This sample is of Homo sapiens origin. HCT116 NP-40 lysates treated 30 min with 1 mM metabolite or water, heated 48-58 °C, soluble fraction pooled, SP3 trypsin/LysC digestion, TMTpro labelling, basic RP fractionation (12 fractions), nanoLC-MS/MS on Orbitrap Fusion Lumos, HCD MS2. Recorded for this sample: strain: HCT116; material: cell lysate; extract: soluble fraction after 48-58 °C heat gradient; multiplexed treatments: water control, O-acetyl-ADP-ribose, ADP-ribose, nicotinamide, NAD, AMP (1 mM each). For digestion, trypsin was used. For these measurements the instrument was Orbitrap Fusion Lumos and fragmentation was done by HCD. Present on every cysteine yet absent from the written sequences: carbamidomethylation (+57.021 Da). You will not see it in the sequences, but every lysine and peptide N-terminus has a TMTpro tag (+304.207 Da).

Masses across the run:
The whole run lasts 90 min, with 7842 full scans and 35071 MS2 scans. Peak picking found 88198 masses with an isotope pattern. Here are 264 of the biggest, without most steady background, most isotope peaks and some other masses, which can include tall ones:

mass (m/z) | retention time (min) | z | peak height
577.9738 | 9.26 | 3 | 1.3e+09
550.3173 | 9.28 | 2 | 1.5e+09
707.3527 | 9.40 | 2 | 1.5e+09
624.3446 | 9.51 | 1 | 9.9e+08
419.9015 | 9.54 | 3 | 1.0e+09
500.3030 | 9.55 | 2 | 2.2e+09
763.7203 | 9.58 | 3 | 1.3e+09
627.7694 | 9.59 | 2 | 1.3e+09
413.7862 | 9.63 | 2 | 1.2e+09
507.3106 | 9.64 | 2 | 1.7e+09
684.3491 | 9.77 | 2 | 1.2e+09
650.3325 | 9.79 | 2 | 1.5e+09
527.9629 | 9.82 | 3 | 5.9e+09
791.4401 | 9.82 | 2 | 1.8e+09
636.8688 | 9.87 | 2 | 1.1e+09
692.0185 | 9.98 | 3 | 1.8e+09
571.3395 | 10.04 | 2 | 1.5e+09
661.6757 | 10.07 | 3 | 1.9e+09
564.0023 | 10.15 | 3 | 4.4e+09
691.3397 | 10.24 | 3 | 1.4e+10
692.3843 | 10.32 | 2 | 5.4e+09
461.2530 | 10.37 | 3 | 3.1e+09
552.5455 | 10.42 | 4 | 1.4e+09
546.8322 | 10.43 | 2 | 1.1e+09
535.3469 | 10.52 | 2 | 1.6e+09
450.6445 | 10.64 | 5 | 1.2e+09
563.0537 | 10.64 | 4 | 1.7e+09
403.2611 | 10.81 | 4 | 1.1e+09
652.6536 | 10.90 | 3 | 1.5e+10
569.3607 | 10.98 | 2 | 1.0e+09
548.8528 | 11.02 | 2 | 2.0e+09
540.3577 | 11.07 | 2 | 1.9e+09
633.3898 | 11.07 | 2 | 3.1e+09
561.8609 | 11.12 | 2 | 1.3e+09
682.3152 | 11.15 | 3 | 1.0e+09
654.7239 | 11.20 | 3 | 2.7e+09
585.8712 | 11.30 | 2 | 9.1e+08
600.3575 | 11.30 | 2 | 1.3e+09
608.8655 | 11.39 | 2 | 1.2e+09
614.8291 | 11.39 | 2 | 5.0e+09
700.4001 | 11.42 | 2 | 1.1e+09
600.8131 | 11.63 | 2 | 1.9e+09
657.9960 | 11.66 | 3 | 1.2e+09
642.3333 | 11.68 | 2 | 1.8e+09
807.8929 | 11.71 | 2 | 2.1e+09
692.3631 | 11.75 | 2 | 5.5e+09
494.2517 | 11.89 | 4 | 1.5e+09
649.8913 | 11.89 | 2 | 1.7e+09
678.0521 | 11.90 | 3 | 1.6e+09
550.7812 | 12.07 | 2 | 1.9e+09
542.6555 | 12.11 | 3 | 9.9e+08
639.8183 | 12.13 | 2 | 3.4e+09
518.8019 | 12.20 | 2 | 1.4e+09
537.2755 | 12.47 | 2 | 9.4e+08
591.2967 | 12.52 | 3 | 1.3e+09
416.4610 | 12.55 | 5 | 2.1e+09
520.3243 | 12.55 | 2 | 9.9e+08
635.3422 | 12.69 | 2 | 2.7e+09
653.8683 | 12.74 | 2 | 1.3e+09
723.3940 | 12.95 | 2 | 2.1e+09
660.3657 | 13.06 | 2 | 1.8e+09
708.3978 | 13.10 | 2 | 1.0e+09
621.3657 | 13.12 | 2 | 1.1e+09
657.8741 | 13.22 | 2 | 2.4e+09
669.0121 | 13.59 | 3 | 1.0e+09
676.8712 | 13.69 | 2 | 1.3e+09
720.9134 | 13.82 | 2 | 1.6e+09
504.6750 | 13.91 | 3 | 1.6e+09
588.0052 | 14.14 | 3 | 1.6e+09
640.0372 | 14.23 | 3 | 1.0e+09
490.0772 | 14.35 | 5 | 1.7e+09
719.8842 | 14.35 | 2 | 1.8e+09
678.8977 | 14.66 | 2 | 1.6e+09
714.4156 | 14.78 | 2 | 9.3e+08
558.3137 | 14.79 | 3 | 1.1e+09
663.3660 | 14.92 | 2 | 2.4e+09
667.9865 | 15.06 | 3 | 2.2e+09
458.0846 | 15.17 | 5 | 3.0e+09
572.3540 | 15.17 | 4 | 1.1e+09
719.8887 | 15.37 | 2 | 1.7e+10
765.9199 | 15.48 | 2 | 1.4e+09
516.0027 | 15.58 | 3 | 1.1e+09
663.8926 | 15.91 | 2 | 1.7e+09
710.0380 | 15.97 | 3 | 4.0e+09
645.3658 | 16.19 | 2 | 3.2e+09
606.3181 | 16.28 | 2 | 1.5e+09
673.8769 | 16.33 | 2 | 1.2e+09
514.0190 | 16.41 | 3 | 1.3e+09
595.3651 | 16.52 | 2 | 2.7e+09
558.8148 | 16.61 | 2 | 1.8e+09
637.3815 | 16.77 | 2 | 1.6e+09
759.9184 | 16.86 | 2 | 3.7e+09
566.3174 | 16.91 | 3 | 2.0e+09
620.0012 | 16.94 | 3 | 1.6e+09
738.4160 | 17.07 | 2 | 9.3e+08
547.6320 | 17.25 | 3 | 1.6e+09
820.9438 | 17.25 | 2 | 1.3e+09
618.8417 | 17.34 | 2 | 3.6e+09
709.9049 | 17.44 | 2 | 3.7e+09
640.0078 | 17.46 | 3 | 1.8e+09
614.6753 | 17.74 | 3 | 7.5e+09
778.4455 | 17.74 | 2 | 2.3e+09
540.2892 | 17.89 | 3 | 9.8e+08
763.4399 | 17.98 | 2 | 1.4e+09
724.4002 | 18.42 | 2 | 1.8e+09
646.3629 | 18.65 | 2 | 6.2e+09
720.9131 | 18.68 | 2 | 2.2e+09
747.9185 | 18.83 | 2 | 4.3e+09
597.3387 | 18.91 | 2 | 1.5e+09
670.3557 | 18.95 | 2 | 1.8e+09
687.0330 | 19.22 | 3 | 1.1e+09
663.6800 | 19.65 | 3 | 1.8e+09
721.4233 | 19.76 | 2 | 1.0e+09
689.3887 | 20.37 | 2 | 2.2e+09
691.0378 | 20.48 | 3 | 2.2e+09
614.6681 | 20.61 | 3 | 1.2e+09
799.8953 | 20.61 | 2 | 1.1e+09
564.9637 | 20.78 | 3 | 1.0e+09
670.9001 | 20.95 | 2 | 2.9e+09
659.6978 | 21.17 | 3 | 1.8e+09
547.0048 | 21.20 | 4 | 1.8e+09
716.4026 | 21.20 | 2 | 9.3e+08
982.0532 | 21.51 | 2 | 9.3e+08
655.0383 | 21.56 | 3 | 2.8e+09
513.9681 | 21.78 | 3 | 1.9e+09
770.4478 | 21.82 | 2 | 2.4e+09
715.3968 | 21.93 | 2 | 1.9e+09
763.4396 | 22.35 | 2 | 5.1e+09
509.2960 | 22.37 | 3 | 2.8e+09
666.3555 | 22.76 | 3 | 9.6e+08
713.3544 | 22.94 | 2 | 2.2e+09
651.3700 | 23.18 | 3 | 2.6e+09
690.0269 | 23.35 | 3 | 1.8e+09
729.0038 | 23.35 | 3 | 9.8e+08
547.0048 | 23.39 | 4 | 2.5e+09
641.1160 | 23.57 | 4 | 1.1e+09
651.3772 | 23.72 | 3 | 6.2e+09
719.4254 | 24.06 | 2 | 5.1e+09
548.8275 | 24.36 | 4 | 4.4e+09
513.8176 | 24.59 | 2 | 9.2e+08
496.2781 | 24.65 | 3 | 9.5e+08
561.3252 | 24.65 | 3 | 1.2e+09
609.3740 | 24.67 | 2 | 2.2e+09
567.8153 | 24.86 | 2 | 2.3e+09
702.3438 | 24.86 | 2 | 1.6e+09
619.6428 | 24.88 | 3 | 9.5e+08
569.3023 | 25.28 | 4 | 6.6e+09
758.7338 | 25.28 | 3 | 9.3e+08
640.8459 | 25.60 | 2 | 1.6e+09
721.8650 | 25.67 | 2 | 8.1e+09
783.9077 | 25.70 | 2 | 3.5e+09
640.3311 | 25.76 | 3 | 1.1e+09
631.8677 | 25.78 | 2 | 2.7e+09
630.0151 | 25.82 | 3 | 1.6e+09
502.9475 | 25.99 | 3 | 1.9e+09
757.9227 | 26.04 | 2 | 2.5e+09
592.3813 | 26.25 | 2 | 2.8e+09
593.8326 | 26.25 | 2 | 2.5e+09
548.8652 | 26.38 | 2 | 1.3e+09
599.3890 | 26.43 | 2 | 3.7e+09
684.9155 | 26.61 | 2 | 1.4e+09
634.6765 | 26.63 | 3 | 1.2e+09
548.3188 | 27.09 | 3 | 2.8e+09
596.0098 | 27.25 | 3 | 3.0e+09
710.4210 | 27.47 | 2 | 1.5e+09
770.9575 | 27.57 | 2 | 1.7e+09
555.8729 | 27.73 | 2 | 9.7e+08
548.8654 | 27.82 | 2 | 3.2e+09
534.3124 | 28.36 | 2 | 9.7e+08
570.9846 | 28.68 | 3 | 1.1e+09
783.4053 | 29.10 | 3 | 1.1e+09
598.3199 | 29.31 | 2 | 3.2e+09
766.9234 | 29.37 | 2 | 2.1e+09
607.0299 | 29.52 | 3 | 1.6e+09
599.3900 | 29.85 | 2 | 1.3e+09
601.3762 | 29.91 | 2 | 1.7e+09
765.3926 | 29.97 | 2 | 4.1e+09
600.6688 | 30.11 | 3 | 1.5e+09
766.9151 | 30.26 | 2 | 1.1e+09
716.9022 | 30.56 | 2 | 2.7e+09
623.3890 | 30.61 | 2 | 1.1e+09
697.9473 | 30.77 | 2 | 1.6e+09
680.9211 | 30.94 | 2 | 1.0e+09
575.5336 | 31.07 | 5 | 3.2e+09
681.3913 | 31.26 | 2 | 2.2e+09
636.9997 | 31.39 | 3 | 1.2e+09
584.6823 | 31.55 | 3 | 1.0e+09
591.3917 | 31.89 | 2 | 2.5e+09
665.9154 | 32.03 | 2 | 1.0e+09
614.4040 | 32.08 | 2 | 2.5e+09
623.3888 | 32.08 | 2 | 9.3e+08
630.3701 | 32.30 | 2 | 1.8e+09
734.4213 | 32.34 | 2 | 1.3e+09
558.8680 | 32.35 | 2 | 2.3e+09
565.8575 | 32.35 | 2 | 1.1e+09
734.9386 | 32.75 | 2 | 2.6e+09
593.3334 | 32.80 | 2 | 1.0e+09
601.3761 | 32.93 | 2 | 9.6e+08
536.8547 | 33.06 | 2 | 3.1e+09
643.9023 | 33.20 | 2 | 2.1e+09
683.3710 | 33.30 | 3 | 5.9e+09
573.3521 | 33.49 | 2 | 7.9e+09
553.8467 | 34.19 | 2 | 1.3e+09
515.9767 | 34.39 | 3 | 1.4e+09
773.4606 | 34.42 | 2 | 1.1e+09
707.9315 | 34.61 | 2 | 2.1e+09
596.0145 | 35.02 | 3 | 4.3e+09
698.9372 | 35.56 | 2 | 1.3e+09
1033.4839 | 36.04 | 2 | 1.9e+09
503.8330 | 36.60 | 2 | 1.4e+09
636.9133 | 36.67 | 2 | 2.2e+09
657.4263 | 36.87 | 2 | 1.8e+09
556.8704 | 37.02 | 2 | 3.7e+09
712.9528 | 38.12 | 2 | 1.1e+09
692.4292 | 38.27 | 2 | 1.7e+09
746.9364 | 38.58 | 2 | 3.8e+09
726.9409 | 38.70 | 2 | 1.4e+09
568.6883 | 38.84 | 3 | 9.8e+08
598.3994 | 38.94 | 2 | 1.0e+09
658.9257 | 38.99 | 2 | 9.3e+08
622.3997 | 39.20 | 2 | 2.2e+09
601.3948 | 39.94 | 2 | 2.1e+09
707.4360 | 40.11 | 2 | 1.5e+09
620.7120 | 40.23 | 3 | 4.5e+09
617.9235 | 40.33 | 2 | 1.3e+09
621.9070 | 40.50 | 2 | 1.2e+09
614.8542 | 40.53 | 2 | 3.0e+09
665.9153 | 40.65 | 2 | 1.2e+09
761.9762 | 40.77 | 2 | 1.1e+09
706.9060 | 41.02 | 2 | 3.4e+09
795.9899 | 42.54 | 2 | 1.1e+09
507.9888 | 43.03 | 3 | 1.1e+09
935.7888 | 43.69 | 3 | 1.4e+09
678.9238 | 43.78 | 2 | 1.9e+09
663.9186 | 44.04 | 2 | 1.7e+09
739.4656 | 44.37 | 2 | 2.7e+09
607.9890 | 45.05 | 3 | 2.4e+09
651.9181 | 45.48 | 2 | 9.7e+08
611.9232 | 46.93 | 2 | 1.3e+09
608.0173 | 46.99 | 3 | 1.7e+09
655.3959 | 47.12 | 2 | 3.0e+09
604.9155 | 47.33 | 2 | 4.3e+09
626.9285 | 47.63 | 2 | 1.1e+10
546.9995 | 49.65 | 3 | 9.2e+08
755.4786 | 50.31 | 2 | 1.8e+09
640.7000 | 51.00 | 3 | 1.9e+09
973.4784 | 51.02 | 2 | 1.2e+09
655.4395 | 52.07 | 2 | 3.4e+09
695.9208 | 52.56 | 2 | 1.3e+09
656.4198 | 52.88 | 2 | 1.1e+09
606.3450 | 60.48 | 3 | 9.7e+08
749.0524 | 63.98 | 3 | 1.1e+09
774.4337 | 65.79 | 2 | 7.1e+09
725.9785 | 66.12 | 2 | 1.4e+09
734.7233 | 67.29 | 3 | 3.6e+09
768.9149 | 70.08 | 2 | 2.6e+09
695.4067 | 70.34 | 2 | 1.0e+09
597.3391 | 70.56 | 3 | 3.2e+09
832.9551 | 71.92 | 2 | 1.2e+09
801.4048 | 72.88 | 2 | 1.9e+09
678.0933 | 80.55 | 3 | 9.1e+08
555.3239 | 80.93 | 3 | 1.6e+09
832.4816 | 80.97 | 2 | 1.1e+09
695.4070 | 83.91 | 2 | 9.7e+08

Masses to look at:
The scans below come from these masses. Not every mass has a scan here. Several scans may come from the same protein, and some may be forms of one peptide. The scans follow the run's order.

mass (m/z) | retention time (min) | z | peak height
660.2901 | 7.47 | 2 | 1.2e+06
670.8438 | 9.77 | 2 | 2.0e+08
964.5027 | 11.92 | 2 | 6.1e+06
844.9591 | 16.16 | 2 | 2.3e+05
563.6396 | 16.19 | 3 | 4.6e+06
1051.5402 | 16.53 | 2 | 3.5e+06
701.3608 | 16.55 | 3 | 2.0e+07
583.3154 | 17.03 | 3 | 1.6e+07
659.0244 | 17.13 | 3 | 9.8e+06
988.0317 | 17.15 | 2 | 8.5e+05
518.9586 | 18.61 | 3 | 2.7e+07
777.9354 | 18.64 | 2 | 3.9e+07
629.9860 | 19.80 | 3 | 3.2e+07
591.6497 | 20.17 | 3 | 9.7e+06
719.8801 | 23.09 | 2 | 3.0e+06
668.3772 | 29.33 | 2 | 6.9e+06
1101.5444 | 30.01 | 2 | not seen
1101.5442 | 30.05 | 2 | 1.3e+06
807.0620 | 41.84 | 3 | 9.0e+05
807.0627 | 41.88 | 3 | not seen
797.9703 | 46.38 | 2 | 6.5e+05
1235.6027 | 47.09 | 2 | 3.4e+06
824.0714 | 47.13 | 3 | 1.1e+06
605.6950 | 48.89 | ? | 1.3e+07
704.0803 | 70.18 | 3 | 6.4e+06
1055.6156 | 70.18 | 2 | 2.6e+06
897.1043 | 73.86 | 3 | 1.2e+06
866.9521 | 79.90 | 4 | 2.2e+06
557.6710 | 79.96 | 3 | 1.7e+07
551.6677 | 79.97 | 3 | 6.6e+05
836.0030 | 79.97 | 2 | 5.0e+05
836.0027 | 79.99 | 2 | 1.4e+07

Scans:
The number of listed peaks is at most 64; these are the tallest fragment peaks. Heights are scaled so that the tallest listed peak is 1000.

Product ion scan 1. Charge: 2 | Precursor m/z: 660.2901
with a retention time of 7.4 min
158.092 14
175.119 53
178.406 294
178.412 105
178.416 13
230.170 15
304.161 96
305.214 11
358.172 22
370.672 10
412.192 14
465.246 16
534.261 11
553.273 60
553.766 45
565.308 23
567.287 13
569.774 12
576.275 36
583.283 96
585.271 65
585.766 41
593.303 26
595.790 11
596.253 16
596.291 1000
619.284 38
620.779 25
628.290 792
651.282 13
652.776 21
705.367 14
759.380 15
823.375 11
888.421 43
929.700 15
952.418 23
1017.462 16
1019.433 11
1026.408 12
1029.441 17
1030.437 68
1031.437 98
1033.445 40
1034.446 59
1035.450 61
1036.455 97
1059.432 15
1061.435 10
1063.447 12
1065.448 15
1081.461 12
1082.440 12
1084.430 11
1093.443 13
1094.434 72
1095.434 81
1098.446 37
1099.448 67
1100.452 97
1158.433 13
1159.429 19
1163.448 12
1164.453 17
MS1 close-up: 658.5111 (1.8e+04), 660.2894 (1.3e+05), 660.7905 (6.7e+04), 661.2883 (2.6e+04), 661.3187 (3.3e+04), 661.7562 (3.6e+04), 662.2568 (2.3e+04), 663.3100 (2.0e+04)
Hits:
- CQM[+15.9949]M[+15.9949]EER - highly likely, 90%
Fragment ions: 628.29 parent-64^2, 304.16 y2, 175.12 y1, 576.28 b2-17, 593.30 b2, 565.31 a2, 952.42 b5-64, 465.25 b1, 158.09 y1-17, 651.28 parent-18^2, 1081.46 b6-64, 823.38 b4-64, 305.21 whole tag

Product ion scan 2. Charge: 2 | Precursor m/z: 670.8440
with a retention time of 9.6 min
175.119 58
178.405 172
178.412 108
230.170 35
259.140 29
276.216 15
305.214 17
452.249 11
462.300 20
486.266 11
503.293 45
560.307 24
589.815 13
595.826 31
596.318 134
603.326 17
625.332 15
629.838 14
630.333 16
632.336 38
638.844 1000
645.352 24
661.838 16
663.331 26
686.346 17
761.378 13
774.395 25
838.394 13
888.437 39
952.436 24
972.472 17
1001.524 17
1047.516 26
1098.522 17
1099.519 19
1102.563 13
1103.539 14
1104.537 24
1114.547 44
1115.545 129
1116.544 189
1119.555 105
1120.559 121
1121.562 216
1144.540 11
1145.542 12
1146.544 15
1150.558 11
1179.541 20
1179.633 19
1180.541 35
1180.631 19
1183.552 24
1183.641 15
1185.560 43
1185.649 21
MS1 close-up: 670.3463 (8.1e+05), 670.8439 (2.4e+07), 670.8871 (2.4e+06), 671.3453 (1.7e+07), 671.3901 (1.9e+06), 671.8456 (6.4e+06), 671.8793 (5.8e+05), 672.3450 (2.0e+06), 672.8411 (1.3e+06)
Hits:
- M[+15.9949]QEENITR - highly likely, 90%
Fragment ions: 638.84 parent-64^2, 175.12 y1, 503.29 y4, 888.44 b5-64, 632.34 y5, 259.14 y2-17, 1047.52 b6-18, 774.40 b4-64, 645.35 b3-64, 952.44 b5, 305.21 whole tag, 1001.52 b6-64, 661.84 parent-18^2, 1102.56 b7-64, 838.39 b4, 761.38 y6, 452.25 b1, 486.27 y4-17

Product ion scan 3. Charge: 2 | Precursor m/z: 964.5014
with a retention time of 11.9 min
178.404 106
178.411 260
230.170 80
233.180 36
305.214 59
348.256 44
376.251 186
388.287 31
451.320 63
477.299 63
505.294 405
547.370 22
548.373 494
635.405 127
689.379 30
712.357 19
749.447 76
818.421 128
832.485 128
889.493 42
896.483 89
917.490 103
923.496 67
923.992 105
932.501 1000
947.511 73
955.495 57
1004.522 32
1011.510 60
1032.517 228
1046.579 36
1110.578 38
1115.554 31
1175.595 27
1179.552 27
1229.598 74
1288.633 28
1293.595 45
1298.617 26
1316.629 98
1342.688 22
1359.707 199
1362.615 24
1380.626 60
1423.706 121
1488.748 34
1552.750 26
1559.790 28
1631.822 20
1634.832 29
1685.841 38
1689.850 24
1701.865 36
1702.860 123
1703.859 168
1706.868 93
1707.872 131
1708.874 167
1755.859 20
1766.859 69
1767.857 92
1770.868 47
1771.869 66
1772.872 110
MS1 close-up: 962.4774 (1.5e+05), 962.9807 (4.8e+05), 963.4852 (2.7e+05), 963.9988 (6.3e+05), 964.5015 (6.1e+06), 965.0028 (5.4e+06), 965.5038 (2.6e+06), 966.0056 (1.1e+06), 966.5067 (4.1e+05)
Hits:
- AEPSEVDM[+15.9949]NSPK - almost certain, 99%
Fragment ions: 932.50 parent-64^2, 548.37 y2, 505.29 b2, 1032.52 b7, 1359.71 y10-64, 376.25 b1, 818.42 b5, 832.49 y5-64, 635.41 y3, 1423.71 y10, 917.49 b6, 1316.63 b10-64, 896.48 y5, 749.45 y4, 1229.60 b9-64, 947.51 y6-64, 451.32 y1, 477.30 a2, 1380.63 b10, 1011.51 y6, 305.21 whole tag, 955.50 parent-18^2, 1293.60 b9, 348.26 a1, 889.49 a6, 1110.58 y7, 1046.58 y7-64, 1488.75 y11-64, 1004.52 a7, 1115.55 b8-64, 689.38 b4, 1179.55 b8, 1552.75 y11, 1362.62 b10-18, 712.36 y10^2

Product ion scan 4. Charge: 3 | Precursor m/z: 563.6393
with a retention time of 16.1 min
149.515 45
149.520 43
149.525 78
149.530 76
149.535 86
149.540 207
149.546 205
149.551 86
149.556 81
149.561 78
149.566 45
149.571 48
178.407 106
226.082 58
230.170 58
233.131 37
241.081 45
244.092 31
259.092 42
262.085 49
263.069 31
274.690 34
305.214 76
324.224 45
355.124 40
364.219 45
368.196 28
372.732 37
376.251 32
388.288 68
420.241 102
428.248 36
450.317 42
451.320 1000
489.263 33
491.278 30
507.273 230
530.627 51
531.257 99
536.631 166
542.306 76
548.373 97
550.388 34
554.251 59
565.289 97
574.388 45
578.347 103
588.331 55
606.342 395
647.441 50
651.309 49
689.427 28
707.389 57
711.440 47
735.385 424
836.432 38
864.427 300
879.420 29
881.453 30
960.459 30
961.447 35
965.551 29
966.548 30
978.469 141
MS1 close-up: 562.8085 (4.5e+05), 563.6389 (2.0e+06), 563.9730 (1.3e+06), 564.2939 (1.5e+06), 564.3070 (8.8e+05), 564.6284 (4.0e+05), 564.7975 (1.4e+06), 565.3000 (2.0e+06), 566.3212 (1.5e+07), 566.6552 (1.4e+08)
Hits:
- DSVEENM[+15.9949]LK - almost certain, 99%
Fragment ions: 451.32 y1, 735.39 b4, 606.34 b3, 864.43 b5, 507.27 b2, 978.47 b6, 578.35 a3, 420.24 b1, 542.31 parent-64^3, 305.21 whole tag, 226.08 internal-EN-18, 707.39 a4, 588.33 b3-18, 647.44 y3-64, 262.09 internal-NM[+15.9949], 711.44 y3, 241.08 internal-EE-18, 259.09 internal-EE, 836.43 a5, 961.45 b6-17, 489.26 b2-18, 244.09 internal-EN, 960.46 b6-18

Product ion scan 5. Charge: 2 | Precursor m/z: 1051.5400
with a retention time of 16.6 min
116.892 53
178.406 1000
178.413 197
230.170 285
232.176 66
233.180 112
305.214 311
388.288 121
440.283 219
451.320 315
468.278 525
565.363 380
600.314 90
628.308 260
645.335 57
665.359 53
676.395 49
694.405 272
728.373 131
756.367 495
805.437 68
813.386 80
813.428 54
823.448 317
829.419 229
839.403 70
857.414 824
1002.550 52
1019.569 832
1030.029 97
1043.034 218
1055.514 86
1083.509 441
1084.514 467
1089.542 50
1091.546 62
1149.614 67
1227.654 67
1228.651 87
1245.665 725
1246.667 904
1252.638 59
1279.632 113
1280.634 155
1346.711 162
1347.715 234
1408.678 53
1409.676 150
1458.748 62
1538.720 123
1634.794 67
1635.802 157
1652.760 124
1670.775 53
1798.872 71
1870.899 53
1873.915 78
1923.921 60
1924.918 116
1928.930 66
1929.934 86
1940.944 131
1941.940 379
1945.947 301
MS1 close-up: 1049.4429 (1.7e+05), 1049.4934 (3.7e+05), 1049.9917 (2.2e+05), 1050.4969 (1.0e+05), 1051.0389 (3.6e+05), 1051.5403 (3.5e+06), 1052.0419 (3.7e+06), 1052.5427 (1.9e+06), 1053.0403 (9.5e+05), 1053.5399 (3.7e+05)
Hits:
- YCQTPEPVEENK - almost certain, 99%
Fragment ions: 1246.67 y8 M+1, 1019.57 y6, 857.41 b4, 1245.67 y8, 468.28 b1, 756.37 b3, 1084.51 b6 M+1, 1083.51 b6, 565.36 y2, 823.45 y4, 451.32 y1, 305.21 whole tag, 694.41 y3, 628.31 b2, 1347.72 y9 M+1, 829.42 a4, 440.28 a1, 1043.03 parent-17^2, 1346.71 y9, 1280.63 b8 M+1, 728.37 a3, 1279.63 b8, 600.31 a2, 1228.65 y8-18 M+1, 1055.51 a6, 839.40 b4-18, 805.44 y4-18, 1634.79 y11, 1227.65 y8-18, 1408.68 b9, 1002.55 y6-17, 676.40 y3-18

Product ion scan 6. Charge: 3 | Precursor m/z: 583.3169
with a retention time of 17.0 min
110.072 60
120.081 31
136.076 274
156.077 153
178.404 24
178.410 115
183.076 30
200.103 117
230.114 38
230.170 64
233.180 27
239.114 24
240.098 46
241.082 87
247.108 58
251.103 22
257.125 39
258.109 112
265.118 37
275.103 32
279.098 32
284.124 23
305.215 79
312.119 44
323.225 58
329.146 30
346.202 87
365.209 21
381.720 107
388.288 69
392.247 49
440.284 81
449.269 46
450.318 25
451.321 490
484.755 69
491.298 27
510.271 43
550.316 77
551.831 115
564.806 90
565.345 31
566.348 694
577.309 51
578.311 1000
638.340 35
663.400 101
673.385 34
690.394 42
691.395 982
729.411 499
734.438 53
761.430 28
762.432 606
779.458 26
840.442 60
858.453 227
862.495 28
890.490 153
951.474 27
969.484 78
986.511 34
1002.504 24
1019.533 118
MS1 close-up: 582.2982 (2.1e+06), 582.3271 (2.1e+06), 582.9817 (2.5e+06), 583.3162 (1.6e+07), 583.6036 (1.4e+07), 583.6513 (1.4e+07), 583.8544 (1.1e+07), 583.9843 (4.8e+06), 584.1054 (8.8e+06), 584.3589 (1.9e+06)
Hits:
- SGELAQEYDK - almost certain, 99%
Fragment ions: 578.31 b3, 691.40 b4, 566.35 y2, 762.43 b5, 729.41 y3, 451.32 y1, 136.08 imm. Y, 858.45 y4, 890.49 b6, 1019.53 b7, 200.10 internal-AQ, 258.11 internal-QE, 663.40 a4, 305.22 whole tag, 969.48 y5-17, 550.32 a3, 484.76 y5-18^2, 840.44 y4-18, 734.44 a5, 577.31 parent-18^3, 392.25 b1, 449.27 b2, 240.10 internal-QE-18, 230.11 internal-QE-28, 986.51 y5, 673.39 b4-18, 279.10 internal-YD, 329.15 internal-AQE, 862.50 a6, 1002.50 b7-17, 251.10 internal-YD-28, 365.21 y3^2

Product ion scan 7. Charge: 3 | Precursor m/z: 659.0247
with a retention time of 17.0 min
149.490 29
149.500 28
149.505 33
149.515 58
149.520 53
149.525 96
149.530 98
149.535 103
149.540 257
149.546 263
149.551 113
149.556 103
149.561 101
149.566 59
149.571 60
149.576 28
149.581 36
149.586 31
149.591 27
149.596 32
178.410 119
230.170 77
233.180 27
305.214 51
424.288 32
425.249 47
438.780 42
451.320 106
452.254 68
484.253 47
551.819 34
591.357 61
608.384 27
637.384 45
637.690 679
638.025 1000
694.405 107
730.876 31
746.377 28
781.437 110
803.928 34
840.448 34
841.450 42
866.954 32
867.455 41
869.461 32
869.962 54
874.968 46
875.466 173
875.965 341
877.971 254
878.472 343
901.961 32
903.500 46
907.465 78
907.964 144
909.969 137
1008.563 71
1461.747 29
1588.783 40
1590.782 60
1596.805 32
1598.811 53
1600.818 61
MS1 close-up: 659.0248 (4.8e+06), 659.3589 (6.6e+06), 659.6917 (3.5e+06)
Hits:
- FRPM[+15.9949]DNLSGGEK - highly likely, 90%
Fragment ions: 638.03 parent-64^3 M+1, 637.69 parent-64^3, 781.44 y5, 694.41 y4, 451.32 y1, 1008.56 y7, 591.36 b2-17, 305.21 whole tag, 484.25 b5^2, 903.50 b5-64, 637.38 y3, 424.29 a1, 608.38 b2

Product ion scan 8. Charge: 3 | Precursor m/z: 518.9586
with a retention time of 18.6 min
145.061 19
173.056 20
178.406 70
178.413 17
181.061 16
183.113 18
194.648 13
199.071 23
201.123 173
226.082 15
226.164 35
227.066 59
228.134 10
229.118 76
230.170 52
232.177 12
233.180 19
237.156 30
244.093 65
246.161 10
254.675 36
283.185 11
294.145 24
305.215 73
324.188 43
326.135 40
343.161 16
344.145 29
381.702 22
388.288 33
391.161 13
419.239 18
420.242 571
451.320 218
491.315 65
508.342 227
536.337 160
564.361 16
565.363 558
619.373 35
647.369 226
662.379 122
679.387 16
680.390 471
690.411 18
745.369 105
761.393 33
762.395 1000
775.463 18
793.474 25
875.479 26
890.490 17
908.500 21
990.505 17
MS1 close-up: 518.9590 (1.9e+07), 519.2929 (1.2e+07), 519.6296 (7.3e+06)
Hits:
- DVQDLDGGK - almost certain, 99%
Fragment ions: 762.40 b4, 420.24 b1, 565.36 y3, 680.39 y4, 508.34 y2, 647.37 b3, 451.32 y1, 201.12 internal-DL-28, 662.38 y4-18, 745.37 b4-17, 229.12 internal-DL, 305.22 whole tag, 491.32 a2, 244.09 internal-QD, 254.68 y2^2, 226.16 y1^2, 619.37 a3, 344.15 internal-DLD, 875.48 b5, 793.47 y5, 908.50 y6, 173.06 internal-DG, 145.06 internal-DG-28, 775.46 y5-18, 890.49 y6-18, 990.51 b6, 343.16 internal-VQD, 283.19 y3^2, 228.13 internal-VQ, 246.16 y2-17^2

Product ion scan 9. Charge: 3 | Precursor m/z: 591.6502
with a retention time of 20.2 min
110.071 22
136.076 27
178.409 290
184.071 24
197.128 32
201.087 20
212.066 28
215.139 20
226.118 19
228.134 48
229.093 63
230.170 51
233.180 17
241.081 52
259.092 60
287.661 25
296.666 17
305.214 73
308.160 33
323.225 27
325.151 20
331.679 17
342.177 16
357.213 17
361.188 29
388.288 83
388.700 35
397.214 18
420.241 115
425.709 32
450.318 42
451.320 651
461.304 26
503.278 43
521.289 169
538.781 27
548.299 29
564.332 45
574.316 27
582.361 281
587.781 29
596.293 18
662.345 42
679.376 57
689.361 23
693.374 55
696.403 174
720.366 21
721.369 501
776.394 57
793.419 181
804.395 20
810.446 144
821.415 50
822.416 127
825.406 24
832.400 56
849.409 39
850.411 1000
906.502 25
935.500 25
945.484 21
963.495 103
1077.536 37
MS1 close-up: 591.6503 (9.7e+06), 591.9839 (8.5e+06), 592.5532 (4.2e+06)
Hits:
- DTAEEINNMK - almost certain, 99%
Fragment ions: 850.41 b5, 451.32 y1, 721.37 b4, 582.36 y2, 793.42 y4-17, 696.40 y3, 521.29 b2, 810.45 y4, 822.42 a5, 420.24 b1, 963.50 b6, 305.21 whole tag, 229.09 internal-NN, 259.09 internal-EE, 679.38 y3-17, 832.40 b5-18, 693.37 a4, 241.08 internal-EE-18, 228.13 internal-IN, 564.33 a3, 503.28 b2-18, 1077.54 b7, 574.32 b3-18, 935.50 a6, 906.50 y5-17, 945.48 b6-18, 201.09 internal-AE, 397.21 y4-17^2, 342.18 internal-INN

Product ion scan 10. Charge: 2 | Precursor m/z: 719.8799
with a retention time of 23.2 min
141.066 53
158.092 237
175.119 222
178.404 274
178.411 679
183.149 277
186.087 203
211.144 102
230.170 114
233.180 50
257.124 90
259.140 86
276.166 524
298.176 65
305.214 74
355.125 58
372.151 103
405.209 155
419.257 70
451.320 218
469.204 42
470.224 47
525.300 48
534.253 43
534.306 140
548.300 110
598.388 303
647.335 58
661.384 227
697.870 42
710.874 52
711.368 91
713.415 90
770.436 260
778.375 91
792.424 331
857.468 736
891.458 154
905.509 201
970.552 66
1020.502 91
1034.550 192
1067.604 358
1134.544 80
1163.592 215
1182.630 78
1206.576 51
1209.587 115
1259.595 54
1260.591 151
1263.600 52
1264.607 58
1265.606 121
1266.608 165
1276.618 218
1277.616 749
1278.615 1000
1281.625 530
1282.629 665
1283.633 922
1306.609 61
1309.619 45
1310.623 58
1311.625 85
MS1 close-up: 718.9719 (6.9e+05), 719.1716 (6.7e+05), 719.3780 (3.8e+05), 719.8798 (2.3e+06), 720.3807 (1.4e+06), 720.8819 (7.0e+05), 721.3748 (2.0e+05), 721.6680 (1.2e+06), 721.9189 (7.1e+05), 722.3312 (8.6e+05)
Hits:
- NELMLEETR - almost certain, 99%
Fragment ions: 276.17 y2, 792.42 b4, 158.09 y1-17, 661.38 b3, 175.12 y1, 1163.59 b7, 905.51 b5, 1034.55 b6, 405.21 y3, 891.46 y7, 548.30 b2, 1020.50 y8, 711.37 parent-17^2, 778.38 y6, 259.14 y2-17, 305.21 whole tag, 419.26 b1, 647.34 y5, 710.87 parent-18^2, 534.25 y4

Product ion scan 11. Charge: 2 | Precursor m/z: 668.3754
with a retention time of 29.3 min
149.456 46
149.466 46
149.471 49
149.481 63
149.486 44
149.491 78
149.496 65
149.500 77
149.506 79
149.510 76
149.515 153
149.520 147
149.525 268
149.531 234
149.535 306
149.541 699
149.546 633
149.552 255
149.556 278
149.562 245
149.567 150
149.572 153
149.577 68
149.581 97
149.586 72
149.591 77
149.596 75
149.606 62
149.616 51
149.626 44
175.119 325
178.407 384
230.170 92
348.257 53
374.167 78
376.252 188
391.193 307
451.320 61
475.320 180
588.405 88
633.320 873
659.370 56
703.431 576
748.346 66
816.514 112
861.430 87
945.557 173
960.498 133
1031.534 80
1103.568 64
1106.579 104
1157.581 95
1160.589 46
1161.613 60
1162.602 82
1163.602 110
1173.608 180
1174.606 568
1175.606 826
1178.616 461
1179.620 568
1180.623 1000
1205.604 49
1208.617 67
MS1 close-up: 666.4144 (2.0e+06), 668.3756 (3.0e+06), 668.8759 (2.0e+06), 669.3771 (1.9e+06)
Hits:
- AVLDLESER - almost certain, 99%
Fragment ions: 633.32 y5, 703.43 b4, 175.12 y1, 391.19 y3, 376.25 b1, 475.32 b2, 945.56 b6, 960.50 y8, 816.51 b5, 588.41 b3, 861.43 y7, 374.17 y3-17, 748.35 y6, 659.37 parent-18^2, 348.26 a1

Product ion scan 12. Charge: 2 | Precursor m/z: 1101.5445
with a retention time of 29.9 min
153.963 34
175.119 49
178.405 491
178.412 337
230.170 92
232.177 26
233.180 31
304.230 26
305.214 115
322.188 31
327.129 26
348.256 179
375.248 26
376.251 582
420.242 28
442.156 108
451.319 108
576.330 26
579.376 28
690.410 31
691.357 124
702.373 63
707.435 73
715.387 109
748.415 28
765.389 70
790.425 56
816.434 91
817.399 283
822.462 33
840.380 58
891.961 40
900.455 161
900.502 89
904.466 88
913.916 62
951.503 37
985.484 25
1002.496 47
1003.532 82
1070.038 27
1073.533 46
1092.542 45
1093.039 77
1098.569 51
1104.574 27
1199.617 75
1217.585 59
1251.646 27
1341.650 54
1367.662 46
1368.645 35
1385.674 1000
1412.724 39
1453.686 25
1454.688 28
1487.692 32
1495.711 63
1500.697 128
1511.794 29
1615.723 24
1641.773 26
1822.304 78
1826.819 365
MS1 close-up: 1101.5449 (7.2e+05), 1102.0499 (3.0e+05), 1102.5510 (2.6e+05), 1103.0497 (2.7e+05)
Hits:
- APGGDDPAGSAGETPGWLSR - almost certain, 99%
Fragment ions: 1385.67 y14, 376.25 b1, 1826.82 y19, 817.40 b6, 348.26 a1, 1500.70 y15, 305.21 whole tag, 715.39 y6, 442.16 internal-PGGDD, 816.43 y7, 1093.04 parent-18^2 M+1, 702.37 b5, 913.92 y19^2, 1217.59 y12, 175.12 y1, 1002.50 y9, 1073.53 y10, 1367.66 y14-18, 1092.54 parent-18^2, 1368.65 b13-18, 1487.69 b14, 327.13 internal-PGGD, 1641.77 b16, 985.48 b8, 1615.72 y16

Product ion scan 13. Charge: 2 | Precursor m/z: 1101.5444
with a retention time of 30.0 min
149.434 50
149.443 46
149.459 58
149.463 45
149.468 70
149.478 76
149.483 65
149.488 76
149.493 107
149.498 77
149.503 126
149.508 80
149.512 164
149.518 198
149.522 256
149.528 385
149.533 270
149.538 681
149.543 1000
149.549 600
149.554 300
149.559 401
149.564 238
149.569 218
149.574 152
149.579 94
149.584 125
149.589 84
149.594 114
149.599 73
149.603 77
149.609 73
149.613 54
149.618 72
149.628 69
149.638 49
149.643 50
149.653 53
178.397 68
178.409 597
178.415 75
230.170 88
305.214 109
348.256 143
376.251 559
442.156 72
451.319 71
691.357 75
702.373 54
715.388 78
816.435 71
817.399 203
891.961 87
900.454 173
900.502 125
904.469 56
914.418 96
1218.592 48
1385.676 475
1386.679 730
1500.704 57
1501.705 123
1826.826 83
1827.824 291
Same precursor as scan 12 and at about the same time. Shared peaks include that scan's b1, b5, b6, y6, y7, y14, y15 and y19.
Hits:
- APGGDDPAGSAGETPGWLSR - highly likely, 90%
Fragment ions: 1386.68 y14 M+1, 376.25 b1, 1385.68 y14, 817.40 b6, 348.26 a1, 305.21 whole tag, 1826.83 y19, 715.39 y6, 816.44 y7, 1500.70 y15, 702.37 b5

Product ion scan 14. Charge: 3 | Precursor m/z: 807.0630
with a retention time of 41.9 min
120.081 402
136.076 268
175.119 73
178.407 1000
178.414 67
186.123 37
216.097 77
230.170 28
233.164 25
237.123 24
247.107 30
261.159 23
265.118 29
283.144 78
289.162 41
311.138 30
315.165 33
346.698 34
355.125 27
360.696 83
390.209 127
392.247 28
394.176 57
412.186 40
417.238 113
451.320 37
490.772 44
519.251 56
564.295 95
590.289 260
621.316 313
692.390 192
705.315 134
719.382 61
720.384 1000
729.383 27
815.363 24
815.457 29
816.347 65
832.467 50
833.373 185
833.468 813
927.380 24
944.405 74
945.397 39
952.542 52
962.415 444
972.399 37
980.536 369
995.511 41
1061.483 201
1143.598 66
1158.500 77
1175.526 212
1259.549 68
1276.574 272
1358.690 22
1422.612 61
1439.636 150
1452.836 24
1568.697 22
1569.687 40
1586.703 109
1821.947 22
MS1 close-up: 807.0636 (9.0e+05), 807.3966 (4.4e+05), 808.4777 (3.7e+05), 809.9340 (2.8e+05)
Hits:
- SGDGVIFYTNVEQDAETNR - almost certain, 99%
Fragment ions: 720.38 b5, 833.47 b6, 962.42 y8, 120.08 imm. F, 980.54 b7, 621.32 b4, 1276.57 y11, 136.08 imm. Y, 590.29 y5, 1175.53 y10, 1061.48 y9, 692.39 a5, 833.37 y7, 1439.64 y12, 705.32 y6, 390.21 y3, 1586.70 y13, 564.30 b3, 283.14 internal-FY-28, 1158.50 y10-17, 216.10 internal-TN, 944.41 y8-18, 175.12 y1, 1259.55 y11-17, 1143.60 b8, 816.35 y7-17, 1422.61 y12-17, 394.18 internal-FYT-18, 519.25 y4, 952.54 a7, 289.16 y2, 1569.69 y13-17, 412.19 internal-FYT, 945.40 y8-17, 315.17 internal-TNV, 311.14 internal-FY, 247.11 internal-YT-18, 265.12 internal-YT, 815.46 b6-18, 392.25 b1, 233.16 internal-IF-28, 815.36 y7-18, 237.12 internal-YT-28, 261.16 internal-IF, 1568.70 y13-18, 1358.69 b10

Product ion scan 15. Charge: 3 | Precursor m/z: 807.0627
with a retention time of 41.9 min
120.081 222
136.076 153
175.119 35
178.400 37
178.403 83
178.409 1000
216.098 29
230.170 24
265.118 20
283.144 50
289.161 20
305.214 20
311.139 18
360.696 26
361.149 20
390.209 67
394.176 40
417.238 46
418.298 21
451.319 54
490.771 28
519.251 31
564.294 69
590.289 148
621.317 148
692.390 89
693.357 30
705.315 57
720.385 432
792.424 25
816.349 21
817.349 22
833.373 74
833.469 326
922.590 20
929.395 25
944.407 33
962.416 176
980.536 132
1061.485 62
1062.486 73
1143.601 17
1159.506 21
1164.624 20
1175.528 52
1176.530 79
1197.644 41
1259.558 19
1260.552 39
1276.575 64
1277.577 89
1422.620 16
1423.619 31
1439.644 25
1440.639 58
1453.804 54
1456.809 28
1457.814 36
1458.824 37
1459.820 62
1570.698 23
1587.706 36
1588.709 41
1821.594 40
The same precursor as scan 14 and at about the same time. Recurring here: scan 14's y5, y6, y7, y8, y9, y10, y11 and y12.
Hits:
- SGDGVIFYTNVEQDAETNR - almost certain, 99%
Fragment ions: 720.39 b5, 833.47 b6, 120.08 imm. F, 962.42 y8, 136.08 imm. Y, 590.29 y5, 621.32 b4, 980.54 b7, 1277.58 y11 M+1, 692.39 a5, 833.37 y7, 1062.49 y9 M+1, 564.29 b3, 390.21 y3, 1276.58 y11, 1061.49 y9, 705.32 y6, 1175.53 y10, 283.14 internal-FY-28, 175.12 y1, 944.41 y8-18, 519.25 y4, 216.10 internal-TN, 1439.64 y12, 816.35 y7-17, 305.21 whole tag, 289.16 y2, 265.12 internal-YT, 1259.56 y11-17, 311.14 internal-FY, 1143.60 b8, 1422.62 y12-17

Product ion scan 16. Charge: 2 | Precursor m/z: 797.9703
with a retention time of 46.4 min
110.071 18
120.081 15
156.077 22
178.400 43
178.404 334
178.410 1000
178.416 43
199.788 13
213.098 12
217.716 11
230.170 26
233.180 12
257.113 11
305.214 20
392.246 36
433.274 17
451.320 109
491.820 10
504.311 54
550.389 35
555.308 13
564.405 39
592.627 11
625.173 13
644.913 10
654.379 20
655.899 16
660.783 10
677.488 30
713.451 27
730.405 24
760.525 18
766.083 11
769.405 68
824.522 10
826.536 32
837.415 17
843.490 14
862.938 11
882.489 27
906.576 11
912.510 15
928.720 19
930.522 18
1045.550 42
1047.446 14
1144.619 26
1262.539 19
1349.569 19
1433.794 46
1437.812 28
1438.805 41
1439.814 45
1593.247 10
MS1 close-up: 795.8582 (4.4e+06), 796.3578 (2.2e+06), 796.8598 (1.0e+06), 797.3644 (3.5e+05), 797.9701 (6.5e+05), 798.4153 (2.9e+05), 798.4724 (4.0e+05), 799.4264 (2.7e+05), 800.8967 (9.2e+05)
Hits:
- SYVDLYVK - almost certain, 99%
Fragment ions: 451.32 y1, 769.41 b4, 1045.55 b6, 392.25 b1, 550.39 y2, 826.54 y4, 882.49 b5, 713.45 y3, 1144.62 b7, 654.38 b3, 305.21 whole tag, 555.31 b2

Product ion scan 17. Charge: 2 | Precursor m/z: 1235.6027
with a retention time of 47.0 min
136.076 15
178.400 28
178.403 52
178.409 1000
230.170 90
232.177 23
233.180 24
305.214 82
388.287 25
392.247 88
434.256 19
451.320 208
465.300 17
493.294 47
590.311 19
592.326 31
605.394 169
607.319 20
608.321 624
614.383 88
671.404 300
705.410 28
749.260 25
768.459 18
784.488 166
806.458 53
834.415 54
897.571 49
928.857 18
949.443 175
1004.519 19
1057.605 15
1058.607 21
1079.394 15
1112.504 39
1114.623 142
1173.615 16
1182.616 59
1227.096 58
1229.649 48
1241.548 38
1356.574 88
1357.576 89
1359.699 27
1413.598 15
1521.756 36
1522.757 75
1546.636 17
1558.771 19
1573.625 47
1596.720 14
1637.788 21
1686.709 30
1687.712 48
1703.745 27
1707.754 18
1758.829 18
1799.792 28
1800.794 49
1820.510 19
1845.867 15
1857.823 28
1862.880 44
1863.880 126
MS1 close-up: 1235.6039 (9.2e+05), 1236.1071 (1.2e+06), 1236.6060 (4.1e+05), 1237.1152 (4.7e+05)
Hits:
- STDPEDYEDGCILGYK - almost certain, 99%
Fragment ions: 608.32 b3, 671.40 y3, 451.32 y1, 949.44 b6, 784.49 y4, 1114.62 y7, 1357.58 b9 M+1, 1356.57 b9, 392.25 b1, 614.38 y2, 305.21 whole tag, 1227.10 parent-17^2, 834.42 b5, 1800.79 b13 M+1, 897.57 y5, 1687.71 b12 M+1, 1229.65 y8, 1573.63 b11, 493.29 b2, 1862.88 y13, 1112.50 b7, 1241.55 b8, 1521.76 y10, 1686.71 b12, 1799.79 b13, 749.26 internal-PEDYED, 590.31 b3-18, 465.30 a2, 1413.60 b10, 136.08 imm. Y, 1057.61 y6, 1845.87 y13-17

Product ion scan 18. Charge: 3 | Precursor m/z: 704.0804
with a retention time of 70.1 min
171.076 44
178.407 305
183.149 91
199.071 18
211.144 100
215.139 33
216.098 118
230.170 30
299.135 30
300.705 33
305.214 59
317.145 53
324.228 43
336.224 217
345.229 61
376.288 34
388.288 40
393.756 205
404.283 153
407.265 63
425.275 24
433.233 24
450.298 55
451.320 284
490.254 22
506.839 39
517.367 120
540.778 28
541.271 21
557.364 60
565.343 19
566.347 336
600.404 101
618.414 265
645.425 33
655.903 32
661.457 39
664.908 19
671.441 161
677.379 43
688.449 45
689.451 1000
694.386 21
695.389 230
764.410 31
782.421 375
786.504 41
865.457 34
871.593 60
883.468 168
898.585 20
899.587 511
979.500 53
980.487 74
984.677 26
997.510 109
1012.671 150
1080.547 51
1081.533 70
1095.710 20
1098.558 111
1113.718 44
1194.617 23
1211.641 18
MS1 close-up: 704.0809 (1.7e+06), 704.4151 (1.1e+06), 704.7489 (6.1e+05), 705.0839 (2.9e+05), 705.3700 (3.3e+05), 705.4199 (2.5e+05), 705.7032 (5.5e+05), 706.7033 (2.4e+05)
Hits:
- VLTAPLLTNTSEDK - almost certain, 99%
Fragment ions: 689.45 b4, 899.59 b6, 782.42 y4, 566.35 y2, 451.32 y1, 618.41 b3, 695.39 y3, 883.47 y5, 671.44 b4-18, 404.28 b1, 1012.67 b7, 517.37 b2, 216.10 internal-TN, 1098.56 y7, 997.51 y6, 600.40 b3-18, 211.14 internal-PL, 183.15 internal-PL-28, 980.49 y6-17, 1081.53 y7-17, 871.59 a6, 305.21 whole tag, 317.15 internal-TNT, 979.50 y6-18, 1080.55 y7-18, 1113.72 b8, 677.38 y3-18, 324.23 internal-PLL, 786.50 b5, 661.46 a4, 376.29 a1, 865.46 y5-18, 215.14 internal-LT, 764.41 y4-18, 299.14 internal-TNT-18, 540.78 y7-18^2, 984.68 a7, 433.23 y5-18^2, 425.28 internal-PLLT, 1194.62 y8-17, 490.25 y6-18^2, 541.27 y7-17^2, 1095.71 b8-18, 1211.64 y8

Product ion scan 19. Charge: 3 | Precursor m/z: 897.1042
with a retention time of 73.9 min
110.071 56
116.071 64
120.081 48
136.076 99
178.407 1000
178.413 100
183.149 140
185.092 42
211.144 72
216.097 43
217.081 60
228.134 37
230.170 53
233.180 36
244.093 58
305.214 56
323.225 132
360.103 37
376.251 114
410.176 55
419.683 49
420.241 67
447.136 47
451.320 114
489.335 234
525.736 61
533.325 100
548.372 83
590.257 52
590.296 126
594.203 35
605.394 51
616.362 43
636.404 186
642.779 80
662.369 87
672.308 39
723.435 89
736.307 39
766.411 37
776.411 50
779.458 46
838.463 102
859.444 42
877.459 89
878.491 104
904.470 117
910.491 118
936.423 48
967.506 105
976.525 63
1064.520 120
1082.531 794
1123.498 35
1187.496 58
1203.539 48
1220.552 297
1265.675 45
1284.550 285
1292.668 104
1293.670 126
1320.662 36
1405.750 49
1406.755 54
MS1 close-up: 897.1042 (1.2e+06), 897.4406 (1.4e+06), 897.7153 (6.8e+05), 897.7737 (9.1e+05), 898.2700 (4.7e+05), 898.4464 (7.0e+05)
Hits:
- AIFSDEDPLLPPAM[+15.9949]GEHTVNES - highly likely, 90%
Fragment ions: 1082.53 b7, 1220.55 y12-64, 1284.55 y12, 489.34 b2, 636.40 b3, 1293.67 b9 M+1, 1064.52 b7-18, 376.25 b1, 967.51 b6, 1292.67 b9, 838.46 b5, 723.44 b4, 642.78 y12^2, 217.08 y2-18, 1187.50 y11, 305.21 whole tag, 110.07 imm. H, 1406.76 b10 M+1, 1405.75 b10, 120.08 imm. F, 447.14 internal-SDED, 360.10 internal-DED, 1123.50 y11-64

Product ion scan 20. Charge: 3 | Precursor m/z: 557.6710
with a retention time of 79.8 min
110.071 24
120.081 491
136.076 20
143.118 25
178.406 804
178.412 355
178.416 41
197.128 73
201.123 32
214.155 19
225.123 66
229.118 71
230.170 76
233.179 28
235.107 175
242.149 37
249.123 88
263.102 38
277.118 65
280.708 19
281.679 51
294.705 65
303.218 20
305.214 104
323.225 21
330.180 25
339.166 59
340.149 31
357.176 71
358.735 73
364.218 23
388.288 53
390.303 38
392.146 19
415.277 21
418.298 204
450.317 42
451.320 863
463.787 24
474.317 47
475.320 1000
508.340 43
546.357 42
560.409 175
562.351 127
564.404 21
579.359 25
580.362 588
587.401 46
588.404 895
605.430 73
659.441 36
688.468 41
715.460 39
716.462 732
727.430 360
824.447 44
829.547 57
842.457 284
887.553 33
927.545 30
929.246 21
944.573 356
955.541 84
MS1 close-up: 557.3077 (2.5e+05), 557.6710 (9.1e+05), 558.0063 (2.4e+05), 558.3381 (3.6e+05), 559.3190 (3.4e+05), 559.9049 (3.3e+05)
Hits:
- LGIQLDFEK - almost certain, 99%
Fragment ions: 475.32 b2, 588.40 b3, 451.32 y1, 716.46 b4, 580.36 y2, 120.08 imm. F, 727.43 y3, 944.57 b6, 842.46 y4, 418.30 b1, 560.41 a3, 235.11 internal-DF-28, 562.35 y2-18, 305.21 whole tag, 249.12 internal-FE-28, 955.54 y5, 357.18 internal-QLD, 229.12 internal-LD, 277.12 internal-FE, 829.55 b5, 281.68 y2-18^2, 824.45 y4-18, 688.47 a4, 390.30 a1, 263.10 internal-DF, 242.15 internal-IQ, 201.12 internal-LD-28, 927.55 b6-17, 364.22 y3^2, 392.15 internal-DFE, 214.16 internal-IQ-28

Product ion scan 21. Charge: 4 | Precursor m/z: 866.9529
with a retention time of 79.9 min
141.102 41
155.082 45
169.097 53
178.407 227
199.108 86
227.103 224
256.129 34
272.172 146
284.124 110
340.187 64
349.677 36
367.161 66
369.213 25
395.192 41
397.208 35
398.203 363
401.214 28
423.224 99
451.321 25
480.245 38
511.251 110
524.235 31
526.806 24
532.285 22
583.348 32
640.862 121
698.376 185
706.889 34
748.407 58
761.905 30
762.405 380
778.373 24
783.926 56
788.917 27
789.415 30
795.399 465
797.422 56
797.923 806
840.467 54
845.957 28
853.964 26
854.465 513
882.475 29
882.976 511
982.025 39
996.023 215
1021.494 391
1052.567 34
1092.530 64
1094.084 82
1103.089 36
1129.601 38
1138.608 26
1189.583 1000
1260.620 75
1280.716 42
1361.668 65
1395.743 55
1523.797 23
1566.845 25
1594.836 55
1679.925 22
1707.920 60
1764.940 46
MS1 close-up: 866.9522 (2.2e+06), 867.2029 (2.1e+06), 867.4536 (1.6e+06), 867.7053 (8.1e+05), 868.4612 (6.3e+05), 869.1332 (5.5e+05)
Hits:
- RETLFTLDDQALGPELTAPAPEPPAEEPR - almost certain, 99%
Fragment ions: 1189.58 y11, 797.92 b11^2, 854.47 b12^2, 882.98 b13^2, 795.40 y7, 1021.49 y9, 762.41 b10^2, 398.20 y7^2, 227.10 internal-PE, 996.02 b15^2, 698.38 b9^2, 272.17 y2, 640.86 b8^2, 511.25 y9^2, 284.12 internal-GPE, 199.11 internal-PE-28, 1094.08 b17-18^2, 1260.62 y12, 1361.67 y13, 340.19 internal-PEL, 1092.53 y10, 1707.92 b12, 1395.74 b9, 1594.84 b11, 169.10 internal-AP, 1764.94 b13, 155.08 internal-GP, 1280.72 b8, 141.10 internal-AP-28, 395.19 internal-PAPE, 1129.60 b18-18^2, 349.68 y6^2, 1103.09 b17^2, 397.21 internal-LGPE, 1052.57 b16^2, 583.35 b7^2, 524.24 internal-PPAEE, 789.42 b11-17^2, 845.96 b12-17^2, 401.21 y3, 788.92 b11-18^2, 1138.61 b18^2, 1566.85 a11, 778.37 y7-17, 526.81 b6^2, 1523.80 b10, 1679.93 a12

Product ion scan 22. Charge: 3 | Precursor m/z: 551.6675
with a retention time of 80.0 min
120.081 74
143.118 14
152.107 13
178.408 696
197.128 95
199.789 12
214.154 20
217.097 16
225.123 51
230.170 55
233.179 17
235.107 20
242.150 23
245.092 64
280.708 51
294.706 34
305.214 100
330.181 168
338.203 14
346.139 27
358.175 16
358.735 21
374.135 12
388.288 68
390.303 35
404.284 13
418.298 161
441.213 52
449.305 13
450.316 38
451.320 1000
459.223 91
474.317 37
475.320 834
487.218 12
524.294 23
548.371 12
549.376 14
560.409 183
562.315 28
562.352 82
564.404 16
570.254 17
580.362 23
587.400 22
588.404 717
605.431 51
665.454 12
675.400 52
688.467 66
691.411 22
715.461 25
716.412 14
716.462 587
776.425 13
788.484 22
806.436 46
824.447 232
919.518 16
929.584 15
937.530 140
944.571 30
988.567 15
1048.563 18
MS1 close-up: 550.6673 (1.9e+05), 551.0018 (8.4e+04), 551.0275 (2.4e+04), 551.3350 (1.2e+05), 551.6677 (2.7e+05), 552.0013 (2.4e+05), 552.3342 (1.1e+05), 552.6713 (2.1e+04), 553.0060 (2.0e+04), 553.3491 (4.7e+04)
Compared with scan 20, the neutral mass is about 18.01 Da lighter. Shared peaks include that scan's b1, b2, b3, b4, b6 and y1. Shifted by that mass: scan 20's y2 to 562.35, y4 to 824.45, y5 to 937.53.
Hits:
- LGIQLDFE[-18.0106]K - about even, 60%
- LGIQLD[-18.0106]FEK - less likely, 15%
The fragments leave the site open.
Fragment ions for the first candidate: 451.32 y1, 475.32 b2, 588.40 b3, 716.46 b4, 824.45 y4, 560.41 a3, 418.30 b1, 937.53 y5, 305.21 whole tag, 562.35 y2, 120.08 imm. F, 688.47 a4, 806.44 y4-18, 390.30 a1, 944.57 b6, 242.15 internal-IQ, 524.29 y6-18^2, 691.41 y3-18, 214.15 internal-IQ-28, 1048.56 y6-17, 919.52 y5-18, 374.14 internal-DFE[-18.0106], 487.22 internal-LDFE[-18.0106]

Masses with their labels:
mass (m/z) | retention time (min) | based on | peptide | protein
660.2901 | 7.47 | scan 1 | CQM[+15.9949]M[+15.9949]EER | RUFY1
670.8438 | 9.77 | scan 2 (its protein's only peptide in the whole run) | M[+15.9949]QEENITR | POLR2E (rests on one peptide)
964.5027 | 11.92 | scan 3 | AEPSEVDM[+15.9949]NSPK | DDX21
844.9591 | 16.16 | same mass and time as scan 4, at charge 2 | DSVEENM[+15.9949]LK | HLTF
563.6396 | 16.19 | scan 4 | DSVEENM[+15.9949]LK | HLTF
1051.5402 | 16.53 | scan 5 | YCQTPEPVEENK | BRAP
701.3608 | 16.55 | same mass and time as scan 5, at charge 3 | YCQTPEPVEENK | BRAP
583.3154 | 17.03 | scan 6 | SGELAQEYDK | SMC1A
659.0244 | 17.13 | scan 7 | FRPM[+15.9949]DNLSGGEK | SMC1A
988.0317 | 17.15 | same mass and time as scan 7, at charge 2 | FRPM[+15.9949]DNLSGGEK | SMC1A
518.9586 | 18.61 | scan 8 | DVQDLDGGK | RUFY1
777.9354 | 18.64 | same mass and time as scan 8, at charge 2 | DVQDLDGGK | RUFY1
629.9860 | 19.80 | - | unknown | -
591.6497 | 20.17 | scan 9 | DTAEEINNMK | BRAP
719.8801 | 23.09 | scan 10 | NELMLEETR | DCAF6
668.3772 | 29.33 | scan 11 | AVLDLESER | HLTF
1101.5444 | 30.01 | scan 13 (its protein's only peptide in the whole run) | APGGDDPAGSAGETPGWLSR | SLC18B1 (rests on one peptide)
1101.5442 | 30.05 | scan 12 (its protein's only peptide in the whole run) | APGGDDPAGSAGETPGWLSR | SLC18B1 (rests on one peptide)
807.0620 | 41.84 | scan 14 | SGDGVIFYTNVEQDAETNR | DCAF6
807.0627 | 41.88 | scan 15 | SGDGVIFYTNVEQDAETNR | DCAF6
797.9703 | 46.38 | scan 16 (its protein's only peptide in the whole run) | SYVDLYVK | TOP2B (rests on one peptide)
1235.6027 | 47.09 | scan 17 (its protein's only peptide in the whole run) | STDPEDYEDGCILGYK | SORT1 (rests on one peptide)
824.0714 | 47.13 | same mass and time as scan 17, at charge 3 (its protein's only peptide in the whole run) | STDPEDYEDGCILGYK | SORT1 (rests on one peptide)
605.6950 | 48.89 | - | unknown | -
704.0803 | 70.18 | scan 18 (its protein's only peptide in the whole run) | VLTAPLLTNTSEDK | PPP4R3B (rests on one peptide)
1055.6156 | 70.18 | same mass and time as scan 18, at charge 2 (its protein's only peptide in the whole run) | VLTAPLLTNTSEDK | PPP4R3B (rests on one peptide)
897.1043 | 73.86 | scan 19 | AIFSDEDPLLPPAM[+15.9949]GEHTVNES | COG8
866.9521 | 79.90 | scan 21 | RETLFTLDDQALGPELTAPAPEPPAEEPR | COG8
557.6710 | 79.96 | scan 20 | LGIQLDFEK | SMC1A
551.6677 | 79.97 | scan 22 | LGIQLDFE[-18.0106]K (uncertain) | SMC1A, if the peptide is right
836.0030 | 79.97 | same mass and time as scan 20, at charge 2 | LGIQLDFEK | SMC1A
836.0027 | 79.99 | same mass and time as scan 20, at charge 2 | LGIQLDFEK | SMC1A

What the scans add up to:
- Scans 1 and 8: 2 peptides of RUN and FYVE domain-containing protein 1 (RUFY1, Q96T51). These scans cover residues 107-113 and 288-296 of its 708 residues.
- Scans 4 and 11: 2 peptides of Helicase-like transcription factor (HLTF, Q14527). These scans cover residues 572-580 and 964-972 of its 1009 residues.
- Scans 5 and 9: 2 peptides of BRCA1-associated protein (BRAP, Q7Z569). These scans cover residues 305-316 and 433-442 of its 592 residues.
- Scans 6, 7 and 20: 3 peptides of Structural maintenance of chromosomes protein 1A (SMC1A, Q14683). These scans cover residues 161-170, 817-825 and 1122-1133 of its 1233 residues. Scan 22 may belong here too.
- Scans 10, 14 and 15: 2 peptides of DDB1- and CUL4-associated factor 6 (DCAF6, Q58WW2). These scans cover residues 115-133 and 809-817 of its 860 residues.
- Scans 19 and 21: 2 peptides of Conserved oligomeric Golgi complex subunit 8 (COG8, Q96MW5). These scans cover residues 291-312 and 559-587 of its 612 residues.